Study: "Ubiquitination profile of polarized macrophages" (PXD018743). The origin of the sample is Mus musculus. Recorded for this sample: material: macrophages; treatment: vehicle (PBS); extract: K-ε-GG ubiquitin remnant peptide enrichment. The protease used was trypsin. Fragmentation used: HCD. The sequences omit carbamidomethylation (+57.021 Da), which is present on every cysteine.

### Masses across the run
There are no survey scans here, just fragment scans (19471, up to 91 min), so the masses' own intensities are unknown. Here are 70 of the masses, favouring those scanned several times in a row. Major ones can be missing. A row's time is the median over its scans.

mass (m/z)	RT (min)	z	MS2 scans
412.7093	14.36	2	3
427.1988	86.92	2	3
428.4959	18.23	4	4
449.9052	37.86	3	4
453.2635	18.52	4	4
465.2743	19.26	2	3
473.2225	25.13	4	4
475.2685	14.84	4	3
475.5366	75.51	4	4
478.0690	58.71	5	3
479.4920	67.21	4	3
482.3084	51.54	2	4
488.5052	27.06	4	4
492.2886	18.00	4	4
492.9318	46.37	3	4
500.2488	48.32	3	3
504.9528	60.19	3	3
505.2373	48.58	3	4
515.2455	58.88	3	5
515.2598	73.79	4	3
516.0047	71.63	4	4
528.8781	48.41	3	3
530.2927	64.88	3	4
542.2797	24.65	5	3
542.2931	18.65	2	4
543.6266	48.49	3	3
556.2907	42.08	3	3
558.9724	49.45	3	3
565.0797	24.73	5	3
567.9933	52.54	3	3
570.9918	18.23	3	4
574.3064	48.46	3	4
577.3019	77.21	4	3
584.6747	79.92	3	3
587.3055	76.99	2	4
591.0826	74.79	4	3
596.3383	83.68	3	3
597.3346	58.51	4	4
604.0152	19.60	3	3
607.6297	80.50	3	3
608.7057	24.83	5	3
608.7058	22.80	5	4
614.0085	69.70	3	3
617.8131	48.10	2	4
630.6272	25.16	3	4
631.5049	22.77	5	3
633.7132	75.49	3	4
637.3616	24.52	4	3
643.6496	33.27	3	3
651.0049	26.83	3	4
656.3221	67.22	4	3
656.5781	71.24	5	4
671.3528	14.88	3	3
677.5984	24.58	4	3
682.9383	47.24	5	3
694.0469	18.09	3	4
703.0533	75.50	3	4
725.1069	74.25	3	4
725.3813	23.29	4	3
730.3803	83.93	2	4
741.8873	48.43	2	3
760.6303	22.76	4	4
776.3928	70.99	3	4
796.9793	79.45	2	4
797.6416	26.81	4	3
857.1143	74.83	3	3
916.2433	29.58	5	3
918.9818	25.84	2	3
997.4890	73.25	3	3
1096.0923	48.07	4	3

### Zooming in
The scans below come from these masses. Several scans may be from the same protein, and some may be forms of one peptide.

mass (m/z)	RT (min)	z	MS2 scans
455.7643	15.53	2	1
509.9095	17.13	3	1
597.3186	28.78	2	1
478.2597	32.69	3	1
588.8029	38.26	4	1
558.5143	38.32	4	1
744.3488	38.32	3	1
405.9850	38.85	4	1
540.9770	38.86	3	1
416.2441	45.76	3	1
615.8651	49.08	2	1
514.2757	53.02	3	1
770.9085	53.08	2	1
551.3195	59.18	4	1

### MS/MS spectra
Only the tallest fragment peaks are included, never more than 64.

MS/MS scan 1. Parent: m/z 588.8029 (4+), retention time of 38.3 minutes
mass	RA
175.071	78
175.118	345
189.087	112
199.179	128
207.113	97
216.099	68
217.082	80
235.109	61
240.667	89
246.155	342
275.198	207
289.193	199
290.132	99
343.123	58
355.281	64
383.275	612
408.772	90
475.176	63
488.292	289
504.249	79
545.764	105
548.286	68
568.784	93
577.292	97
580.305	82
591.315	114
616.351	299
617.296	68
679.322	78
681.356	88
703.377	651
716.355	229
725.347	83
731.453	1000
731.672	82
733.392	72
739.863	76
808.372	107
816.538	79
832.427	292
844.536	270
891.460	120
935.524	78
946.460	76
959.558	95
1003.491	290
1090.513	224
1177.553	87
Fragment ions:
mz,ion
175.118,y1
246.155,y2
488.292,y3
616.351,y4
703.377,y5
832.427,y6
946.460,y7
1003.491,y8
1090.513,y9
545.764,y9(2+)
1177.553,y10
383.275,b3
240.667,b4(2+)
289.193,b5(2+)
731.453,b7
844.536,b8
959.558,b9
199.179,a2
355.281,a3
816.538,a8
175.071,int(SS)
189.087,int(SE-CO)
217.082,int(SE)
577.292,int(PPPGLD)
Hits:
1. LLRPPPGLDSESSGNESQK(+114.04)AR (confidence 99%)
Protein: Neurobeachin-like protein 2 (Nbeal2, Q6ZQA0)

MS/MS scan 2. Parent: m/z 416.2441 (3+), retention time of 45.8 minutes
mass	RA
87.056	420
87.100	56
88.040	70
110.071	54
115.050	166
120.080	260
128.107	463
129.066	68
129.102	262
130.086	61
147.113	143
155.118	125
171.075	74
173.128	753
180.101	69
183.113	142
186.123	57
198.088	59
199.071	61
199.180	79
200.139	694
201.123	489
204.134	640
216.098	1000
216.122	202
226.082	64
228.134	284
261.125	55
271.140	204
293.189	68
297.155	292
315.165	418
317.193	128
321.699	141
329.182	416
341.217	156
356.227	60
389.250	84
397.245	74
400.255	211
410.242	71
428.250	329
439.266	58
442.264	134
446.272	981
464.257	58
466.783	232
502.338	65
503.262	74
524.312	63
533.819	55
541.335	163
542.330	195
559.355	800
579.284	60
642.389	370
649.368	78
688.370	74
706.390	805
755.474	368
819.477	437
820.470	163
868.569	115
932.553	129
Fragment ions:
mz,ion
147.113,y1
204.134,y2
446.272,y3
559.355,y4
706.390,y5
819.477,y6
410.242,y6(2+)
932.553,y7
466.783,y7(2+)
201.123,b2
315.165,b3
428.250,b4
541.335,b5
688.370,b6
129.102,y1-H2O
130.086,y1-NH3
186.123,y2-H2O
542.330,y4-NH3
642.389,y5-CH4SO
755.474,y6-CH4SO
183.113,b2-H2O
297.155,b3-H2O
524.312,b5-NH3
173.128,a2
400.255,a4
198.088,int(TN-H2O)
200.139,int(NL-CO)
216.098,int(TN)
228.134,int(NL)
261.125,int(LM(+15.99))
329.182,int(TNL)
341.217,int(NLL)
356.227,int(LK(+114.04))
442.264,int(TNLL)
503.262,int(M(+15.99)LK(+114.04))
87.056,imm. N
Hits:
1. VTNLLM(+15.99)LK(+114.04)GK (confidence 80%)
2. VTNILM(+15.99)LK(+114.04)GK (confidence 15%)
The sequence fits with Ile and with Leu.
Protein: Polypyrimidine tract-binding protein 1 (Ptbp1, P17225) (or a close relative)

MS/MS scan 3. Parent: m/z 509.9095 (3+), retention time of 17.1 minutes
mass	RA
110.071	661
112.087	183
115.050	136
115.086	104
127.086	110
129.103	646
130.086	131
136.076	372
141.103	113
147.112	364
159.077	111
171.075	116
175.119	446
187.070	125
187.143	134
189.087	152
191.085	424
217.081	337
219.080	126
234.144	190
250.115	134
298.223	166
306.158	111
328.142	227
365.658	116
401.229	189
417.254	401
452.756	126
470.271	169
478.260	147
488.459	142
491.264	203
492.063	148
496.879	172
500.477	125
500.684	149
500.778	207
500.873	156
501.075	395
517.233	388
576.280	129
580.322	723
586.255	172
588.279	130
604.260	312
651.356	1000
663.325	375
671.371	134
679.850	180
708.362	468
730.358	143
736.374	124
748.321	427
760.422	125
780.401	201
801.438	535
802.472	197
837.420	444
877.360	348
Fragment ions:
mz,ion
175.119,y1
417.254,y2
580.322,y3
651.356,y4
780.401,y5
837.420,y6
517.233,b5
604.260,b6
748.321,b8
877.360,b9
576.280,y10-H2O(2+)
250.115,b5-H2O(2+)
586.255,b6-H2O
365.658,b8-H2O(2+)
112.087,imm. R-NH3
136.076,imm. Y
Hits:
1. RSDTGSSGEAYK(+114.04)R (confidence 99%)
Protein: Presenilin-associated rhomboid-like protein, mitochondrial (Parl, Q5XJY4)

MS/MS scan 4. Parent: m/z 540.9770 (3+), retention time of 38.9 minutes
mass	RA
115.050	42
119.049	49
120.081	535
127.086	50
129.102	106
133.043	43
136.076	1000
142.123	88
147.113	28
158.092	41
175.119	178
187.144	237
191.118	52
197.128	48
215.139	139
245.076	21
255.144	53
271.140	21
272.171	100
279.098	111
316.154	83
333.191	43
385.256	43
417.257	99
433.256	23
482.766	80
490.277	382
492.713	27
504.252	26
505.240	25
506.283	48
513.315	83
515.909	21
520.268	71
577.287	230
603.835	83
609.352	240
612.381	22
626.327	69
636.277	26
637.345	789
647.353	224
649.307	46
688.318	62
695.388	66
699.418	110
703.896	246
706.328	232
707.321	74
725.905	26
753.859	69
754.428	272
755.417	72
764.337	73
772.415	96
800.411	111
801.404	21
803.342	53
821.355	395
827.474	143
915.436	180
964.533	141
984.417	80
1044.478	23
Fragment ions:
mz,ion
175.119,y1
272.171,y2
385.256,y3
513.315,y4
612.381,y5
699.418,y6
827.474,y7
964.533,y8
482.766,y8(2+)
603.835,y9(2+)
647.353,y10(2+)
703.896,y11(2+)
754.428,y12(2+)
215.139,b2
158.092,y1-NH3
255.144,y2-NH3
695.388,y11-NH3(2+)
197.128,b2-H2O
187.144,a2
Hits:
1. ITLSK(+114.04)HQSVQLPR (confidence 99%)
Protein: Polypyrimidine tract-binding protein 1 (Ptbp1, P17225)

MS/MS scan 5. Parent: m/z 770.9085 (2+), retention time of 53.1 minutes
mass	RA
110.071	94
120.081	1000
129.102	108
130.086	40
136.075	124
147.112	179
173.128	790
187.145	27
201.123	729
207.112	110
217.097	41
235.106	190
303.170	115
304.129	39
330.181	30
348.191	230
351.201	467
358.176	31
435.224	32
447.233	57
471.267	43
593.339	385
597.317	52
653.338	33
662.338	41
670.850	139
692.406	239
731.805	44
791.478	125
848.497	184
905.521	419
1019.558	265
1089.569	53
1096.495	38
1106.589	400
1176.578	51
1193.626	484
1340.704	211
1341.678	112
Fragment ions:
mz,ion
147.112,y1
351.201,y3
593.339,y4
692.406,y5
791.478,y6
848.497,y7
905.521,y8
1019.558,y9
1106.589,y10
1193.626,y11
597.317,y11(2+)
1340.704,y12
670.850,y12(2+)
201.123,b2
348.191,b3
435.224,b4
129.102,y1-H2O
130.086,y1-NH3
1089.569,y10-NH3
662.338,y12-NH3(2+)
330.181,b3-H2O
173.128,a2
207.112,int(FS-CO)
217.097,int(FS-H2O)
235.106,int(FS)
447.233,int(K(+114.04)GF)
120.081,imm. F
Hits:
1. SLFSSNGGVVK(+114.04)GFK (confidence 99%)
Protein: Polypyrimidine tract-binding protein 1 (Ptbp1, P17225)

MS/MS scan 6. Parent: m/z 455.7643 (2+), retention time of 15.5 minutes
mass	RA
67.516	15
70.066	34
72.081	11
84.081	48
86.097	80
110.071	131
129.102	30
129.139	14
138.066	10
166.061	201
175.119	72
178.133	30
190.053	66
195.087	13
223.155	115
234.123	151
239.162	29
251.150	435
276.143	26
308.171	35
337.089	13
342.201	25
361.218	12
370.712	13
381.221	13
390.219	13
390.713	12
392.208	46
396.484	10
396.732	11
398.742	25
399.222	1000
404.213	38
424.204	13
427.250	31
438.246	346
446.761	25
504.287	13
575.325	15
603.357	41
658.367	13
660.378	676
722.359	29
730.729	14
Fragment ions:
mz,ion
175.119,y1
361.218,y3
603.357,y4
660.378,y5
399.222,y6(2+)
251.150,b2
308.171,b3
390.219,y6-H2O(2+)
390.713,y6-NH3(2+)
223.155,a2
446.761,precursor-H2O(2+)
195.087,int(HG)
72.081,imm. V
86.097,imm. L/I
110.071,imm. H
Hits:
1. LHGK(+114.04)SVR (confidence 99%)
Protein: Polypyrimidine tract-binding protein 1 (Ptbp1, P17225)

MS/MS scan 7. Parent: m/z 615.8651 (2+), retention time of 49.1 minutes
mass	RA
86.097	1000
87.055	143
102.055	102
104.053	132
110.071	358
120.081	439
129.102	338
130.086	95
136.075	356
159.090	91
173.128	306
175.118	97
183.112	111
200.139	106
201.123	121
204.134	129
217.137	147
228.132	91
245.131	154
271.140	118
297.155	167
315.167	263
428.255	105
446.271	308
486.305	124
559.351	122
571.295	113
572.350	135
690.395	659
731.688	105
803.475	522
Fragment ions:
mz,ion
204.134,y2
446.271,y3
559.351,y4
690.395,y5
803.475,y6
201.123,b2
315.167,b3
428.255,b4
129.102,y1-H2O
130.086,y1-NH3
183.112,b2-H2O
297.155,b3-H2O
173.128,a2
200.139,int(NL-CO)
217.137,int(LM-CO)
228.132,int(NL)
245.131,int(LM)
86.097,imm. L/I
87.055,imm. N
104.053,imm. M
Hits:
1. VTNLLMLK(+114.04)GK (confidence 80%)
2. VTNILMLK(+114.04)GK (confidence 15%)
The sequence fits with Ile and with Leu.
Protein: Polypyrimidine tract-binding protein 1 (Ptbp1, P17225) (or a close relative)

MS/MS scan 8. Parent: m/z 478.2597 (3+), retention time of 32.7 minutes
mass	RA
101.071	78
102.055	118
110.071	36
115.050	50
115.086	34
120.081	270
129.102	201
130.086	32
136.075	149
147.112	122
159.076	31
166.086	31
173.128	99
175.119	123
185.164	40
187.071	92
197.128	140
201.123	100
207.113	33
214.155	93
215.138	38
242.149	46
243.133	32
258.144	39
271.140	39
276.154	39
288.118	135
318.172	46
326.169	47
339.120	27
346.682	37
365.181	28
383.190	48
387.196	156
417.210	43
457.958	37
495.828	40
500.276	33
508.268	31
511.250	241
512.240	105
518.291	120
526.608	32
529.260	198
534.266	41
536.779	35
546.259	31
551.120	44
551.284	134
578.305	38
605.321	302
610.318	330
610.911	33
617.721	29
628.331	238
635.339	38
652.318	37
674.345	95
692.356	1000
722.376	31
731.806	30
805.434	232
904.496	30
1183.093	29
Fragment ions:
mz,ion
147.112,y1
276.154,y2
518.291,y3
605.321,y4
692.356,y5
346.682,y5(2+)
805.434,y6
904.496,y7
242.149,b2
529.260,b5
628.331,b6
129.102,y1-H2O
130.086,y1-NH3
258.144,y2-H2O
500.276,y3-H2O
674.345,y5-H2O
508.268,y8-H2O(2+)
536.779,y9-H2O(2+)
326.169,b3-NH3
383.190,b4-NH3
511.250,b5-H2O
512.240,b5-NH3
610.318,b6-H2O
101.071,a1
214.155,a2
159.076,int(TG)
173.128,int(IS-CO)
187.071,int(GE)
197.128,int(LT-H2O)
201.123,int(IS)
215.138,int(LT)
288.118,int(TGE)
417.210,int(SSK(+114.04))
102.055,imm. E
Hits:
1. QLTGEVISSK(+114.04)EK (confidence 99%)
Protein: Neurobeachin-like protein 2 (Nbeal2, Q6ZQA0)

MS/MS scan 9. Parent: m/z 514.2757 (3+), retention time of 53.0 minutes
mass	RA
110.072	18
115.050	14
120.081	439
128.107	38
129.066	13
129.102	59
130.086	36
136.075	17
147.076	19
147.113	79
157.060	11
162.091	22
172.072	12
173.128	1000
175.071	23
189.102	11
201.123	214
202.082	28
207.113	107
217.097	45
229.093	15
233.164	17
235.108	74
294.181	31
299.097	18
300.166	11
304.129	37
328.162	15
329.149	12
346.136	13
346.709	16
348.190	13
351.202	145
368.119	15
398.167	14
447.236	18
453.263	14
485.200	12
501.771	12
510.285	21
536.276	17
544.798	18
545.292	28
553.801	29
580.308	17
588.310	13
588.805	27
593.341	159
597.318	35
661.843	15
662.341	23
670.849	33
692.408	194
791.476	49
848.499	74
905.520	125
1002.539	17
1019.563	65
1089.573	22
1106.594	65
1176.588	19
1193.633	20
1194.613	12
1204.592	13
The same neutral mass as scan 5, in a different charge state and at about the same time. Recurring here: scan 5's y6, y7, y8, y9, y10, y11, y11(2+) and y12(2+).
Fragment ions:
mz,ion
147.113,y1
294.181,y2
351.202,y3
593.341,y4
692.408,y5
346.709,y5(2+)
791.476,y6
848.499,y7
905.520,y8
453.263,y8(2+)
1019.563,y9
510.285,y9(2+)
1106.594,y10
553.801,y10(2+)
1193.633,y11
597.318,y11(2+)
670.849,y12(2+)
201.123,b2
348.190,b3
129.102,y1-H2O
130.086,y1-NH3
1002.539,y9-NH3
501.771,y9-NH3(2+)
1089.573,y10-NH3
544.798,y10-H2O(2+)
545.292,y10-NH3(2+)
588.310,y11-H2O(2+)
588.805,y11-NH3(2+)
661.843,y12-H2O(2+)
662.341,y12-NH3(2+)
173.128,a2
115.050,int(GG)
147.076,int(SS-CO)
157.060,int(SS-H2O)
172.072,int(NG)
175.071,int(SS)
202.082,int(SN)
207.113,int(FS-CO)
217.097,int(FS-H2O)
229.093,int(NGG)
235.108,int(FS)
300.166,int(K(+114.04)G)
328.162,int(NGGV)
346.136,int(SSNG)
447.236,int(K(+114.04)GF)
120.081,imm. F
Hits:
1. SLFSSNGGVVK(+114.04)GFK (confidence 99%)
Protein: Polypyrimidine tract-binding protein 1 (Ptbp1, P17225)

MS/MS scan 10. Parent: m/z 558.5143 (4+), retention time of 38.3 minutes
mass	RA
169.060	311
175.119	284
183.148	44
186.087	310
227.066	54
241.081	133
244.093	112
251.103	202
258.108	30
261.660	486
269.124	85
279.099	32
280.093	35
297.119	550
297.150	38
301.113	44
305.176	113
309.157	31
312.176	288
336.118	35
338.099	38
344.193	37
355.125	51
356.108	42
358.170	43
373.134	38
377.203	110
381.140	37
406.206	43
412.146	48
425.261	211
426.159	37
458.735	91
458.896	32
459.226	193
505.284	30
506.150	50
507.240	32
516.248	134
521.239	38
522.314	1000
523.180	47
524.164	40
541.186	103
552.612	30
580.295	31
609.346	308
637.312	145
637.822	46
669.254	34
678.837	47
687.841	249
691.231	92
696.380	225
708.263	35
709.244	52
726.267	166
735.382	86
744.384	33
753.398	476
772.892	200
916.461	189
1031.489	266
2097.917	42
Fragment ions:
mz,ion
175.119,y1
312.176,y2
425.261,y3
522.314,y4
261.660,y4(2+)
609.346,y5
305.176,y5(2+)
696.380,y6
753.398,y7
377.203,y7(2+)
916.461,y8
458.735,y8(2+)
1031.489,y9
516.248,y9(2+)
637.312,y10(2+)
687.841,y11(2+)
458.896,y11(3+)
744.384,y12(2+)
772.892,y13(2+)
505.284,y4-NH3
735.382,y7-H2O
507.240,y9-H2O(2+)
678.837,y11-H2O(2+)
169.060,b2-H2O
297.119,b3-H2O
426.159,b4-H2O
541.186,b5-H2O
726.267,b7-H2O
186.087,int(GQ)
244.093,int(DQ)
251.103,int(DY-CO)
258.108,int(QE)
279.099,int(DY)
301.113,int(DQG)
336.118,int(DYG)
344.193,int(TK(+114.04))
355.125,int(QED-H2O)
358.170,int(K(+114.04)D)
373.134,int(QED)
Hits:
1. EGQEDQGLTK(+114.04)DYGSSPLHR (confidence 99%)
Protein: Polypyrimidine tract-binding protein 1 (Ptbp1, P17225)

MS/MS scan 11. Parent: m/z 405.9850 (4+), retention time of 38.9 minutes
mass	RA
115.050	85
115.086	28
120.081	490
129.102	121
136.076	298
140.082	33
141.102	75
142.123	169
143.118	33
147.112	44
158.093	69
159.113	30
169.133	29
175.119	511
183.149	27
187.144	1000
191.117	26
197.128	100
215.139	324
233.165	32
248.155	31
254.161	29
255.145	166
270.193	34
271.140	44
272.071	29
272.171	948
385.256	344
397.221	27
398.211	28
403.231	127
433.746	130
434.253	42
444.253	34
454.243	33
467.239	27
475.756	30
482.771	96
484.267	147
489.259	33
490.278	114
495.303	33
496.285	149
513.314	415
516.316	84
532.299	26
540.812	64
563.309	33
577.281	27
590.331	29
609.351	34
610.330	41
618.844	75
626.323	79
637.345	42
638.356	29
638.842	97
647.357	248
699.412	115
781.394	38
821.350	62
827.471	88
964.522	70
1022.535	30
The same neutral mass as scan 4, at another charge and at about the same time. The peaks in common include that scan's y2, y3, y4, y6, y7, y8, y8(2+) and y10(2+).
Fragment ions:
mz,ion
175.119,y1
272.171,y2
385.256,y3
513.314,y4
699.412,y6
827.471,y7
964.522,y8
482.771,y8(2+)
647.357,y10(2+)
215.139,b2
618.844,b10(2+)
158.093,y1-NH3
254.161,y2-H2O
255.145,y2-NH3
495.303,y4-H2O
496.285,y4-NH3
638.356,y10-H2O(2+)
638.842,y10-NH3(2+)
197.128,b2-H2O
610.330,b10-NH3(2+)
187.144,a2
467.239,int(SK(+114.04)H)
Hits:
1. ITLSK(+114.04)HQSVQLPR (confidence 99%)
Protein: Polypyrimidine tract-binding protein 1 (Ptbp1, P17225)

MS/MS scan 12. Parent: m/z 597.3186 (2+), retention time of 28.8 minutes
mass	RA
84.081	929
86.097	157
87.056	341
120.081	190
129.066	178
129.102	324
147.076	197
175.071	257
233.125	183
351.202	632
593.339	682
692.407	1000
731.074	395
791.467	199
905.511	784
Against scan 5, this peptide measures about 347.18 Da lighter. Recurring here: scan 5's y3, y4, y5 and y8.
Fragment ions:
mz,ion
351.202,y3
593.339,y4
692.407,y5
905.511,y8
175.071,b2
129.102,y1-H2O
147.076,a2
84.081,imm. K-NH3
87.056,imm. N
120.081,imm. F
Hits:
1. SSNGGVVK(+114.04)GFK (confidence 99%)
Protein: Polypyrimidine tract-binding protein 1 (Ptbp1, P17225)

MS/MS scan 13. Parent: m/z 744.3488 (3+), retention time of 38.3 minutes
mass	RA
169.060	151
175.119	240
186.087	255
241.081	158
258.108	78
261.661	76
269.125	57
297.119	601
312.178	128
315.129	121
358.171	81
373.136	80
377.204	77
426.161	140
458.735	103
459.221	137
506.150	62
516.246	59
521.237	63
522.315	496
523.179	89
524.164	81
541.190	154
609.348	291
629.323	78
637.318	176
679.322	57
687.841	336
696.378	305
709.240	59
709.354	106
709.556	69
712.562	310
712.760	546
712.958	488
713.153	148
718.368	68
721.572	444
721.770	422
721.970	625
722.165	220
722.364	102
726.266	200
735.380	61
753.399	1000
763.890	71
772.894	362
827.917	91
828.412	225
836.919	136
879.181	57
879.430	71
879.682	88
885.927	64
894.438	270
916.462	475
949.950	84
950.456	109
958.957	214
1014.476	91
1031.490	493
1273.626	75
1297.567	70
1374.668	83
The same neutral mass as scan 10, at another charge and at about the same time. Shared peaks include that scan's y7(2+), y8, y8(2+), y9, y9(2+), y10(2+), y11(2+) and y13(2+).
Fragment ions:
mz,ion
175.119,y1
312.178,y2
522.315,y4
261.661,y4(2+)
609.348,y5
696.378,y6
753.399,y7
377.204,y7(2+)
916.462,y8
458.735,y8(2+)
1031.490,y9
516.246,y9(2+)
1273.626,y10
637.318,y10(2+)
1374.668,y11
687.841,y11(2+)
772.894,y13(2+)
836.919,y14(2+)
894.438,y15(2+)
958.957,y16(2+)
315.129,b3
679.322,y11-NH3(2+)
763.890,y13-H2O(2+)
827.917,y14-H2O(2+)
828.412,y14-NH3(2+)
885.927,y15-NH3(2+)
949.950,y16-H2O(2+)
169.060,b2-H2O
297.119,b3-H2O
426.161,b4-H2O
541.190,b5-H2O
726.266,b7-H2O
1297.567,b11-H2O
186.087,int(GQ)
258.108,int(QE)
358.171,int(K(+114.04)D)
373.136,int(QED)
459.221,int(TK(+114.04)D)
521.237,int(K(+114.04)DY)
950.456,y16-H2O(2+) iso1
Hits:
1. EGQEDQGLTK(+114.04)DYGSSPLHR (confidence 99%)
Protein: Polypyrimidine tract-binding protein 1 (Ptbp1, P17225)

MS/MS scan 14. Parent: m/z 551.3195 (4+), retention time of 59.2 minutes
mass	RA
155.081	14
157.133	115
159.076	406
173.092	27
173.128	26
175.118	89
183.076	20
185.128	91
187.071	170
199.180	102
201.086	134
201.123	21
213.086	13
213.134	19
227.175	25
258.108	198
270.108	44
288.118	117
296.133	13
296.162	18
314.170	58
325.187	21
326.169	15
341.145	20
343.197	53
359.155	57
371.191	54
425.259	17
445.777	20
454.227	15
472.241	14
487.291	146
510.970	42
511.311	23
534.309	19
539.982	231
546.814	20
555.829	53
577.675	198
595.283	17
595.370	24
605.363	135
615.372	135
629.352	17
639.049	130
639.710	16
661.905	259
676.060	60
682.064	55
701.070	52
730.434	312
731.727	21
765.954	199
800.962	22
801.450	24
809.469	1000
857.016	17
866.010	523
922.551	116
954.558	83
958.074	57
Fragment ions:
mz,ion
175.118,y1
425.259,y3
213.134,y3(2+)
595.370,y5
954.558,y8
555.829,y9(2+)
605.363,y10(2+)
661.905,y11(2+)
730.434,y12(2+)
487.291,y12(3+)
765.954,y13(2+)
510.970,y13(3+)
809.469,y14(2+)
539.982,y14(3+)
866.010,y15(2+)
577.675,y15(3+)
922.551,y16(2+)
615.372,y16(3+)
958.074,y17(2+)
639.049,y17(3+)
682.064,y18(3+)
701.070,y19(3+)
159.076,b2
288.118,b3
359.155,b4
472.241,b5
800.962,y14-NH3(2+)
270.108,b3-H2O
341.145,b4-H2O
454.227,b5-H2O
157.133,int(AL-CO)
173.092,int(EA-CO)
173.128,int(IS-CO)
183.076,int(EA-H2O)
185.128,int(AL)
187.071,int(GE)
199.180,int(LI-CO)
201.086,int(EA)
201.123,int(IS)
227.175,int(LI)
258.108,int(GEA)
296.133,int(SAH)
296.162,int(EAL-H2O)
314.170,int(EAL)
371.191,int(GEAL)
Hits:
1. TGEALISAHLVRPYVGIHLR (confidence 99%)
Protein: GDP-fucose protein O-fucosyltransferase 1 (Pofut1, Q91ZW2)

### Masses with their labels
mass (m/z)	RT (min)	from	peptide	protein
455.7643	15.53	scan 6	LHGK(+114.04)SVR	Ptbp1
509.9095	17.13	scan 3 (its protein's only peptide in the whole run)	RSDTGSSGEAYK(+114.04)R	Parl (rests on one peptide)
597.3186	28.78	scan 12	SSNGGVVK(+114.04)GFK	Ptbp1
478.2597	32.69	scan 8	QLTGEVISSK(+114.04)EK	Nbeal2
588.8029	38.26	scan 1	LLRPPPGLDSESSGNESQK(+114.04)AR	Nbeal2
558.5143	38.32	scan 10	EGQEDQGLTK(+114.04)DYGSSPLHR	Ptbp1
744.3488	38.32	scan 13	EGQEDQGLTK(+114.04)DYGSSPLHR	Ptbp1
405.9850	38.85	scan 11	ITLSK(+114.04)HQSVQLPR	Ptbp1
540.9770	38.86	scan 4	ITLSK(+114.04)HQSVQLPR	Ptbp1
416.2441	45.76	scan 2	VTNLLM(+15.99)LK(+114.04)GK (I or L uncertain)	Ptbp1 (or a close relative)
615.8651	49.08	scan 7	VTNLLMLK(+114.04)GK (I or L uncertain)	Ptbp1 (or a close relative)
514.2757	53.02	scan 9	SLFSSNGGVVK(+114.04)GFK	Ptbp1
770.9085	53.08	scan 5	SLFSSNGGVVK(+114.04)GFK	Ptbp1
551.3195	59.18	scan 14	TGEALISAHLVRPYVGIHLR	Pofut1

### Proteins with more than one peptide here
- Scans 1 and 8: 2 peptides of Neurobeachin-like protein 2 (Nbeal2, Q6ZQA0). These scans cover residues 154-165 and 535-555 of its 2742 residues.
- Scans 2, 4, 5, 6, 7, 9, 10, 11, 12 and 13: 6 peptides of Polypyrimidine tract-binding protein 1 (Ptbp1, P17225). These scans cover residues 84-93, 423-461 and 496-509 of its 555 residues. 1 of the peptides could also come from a close relative.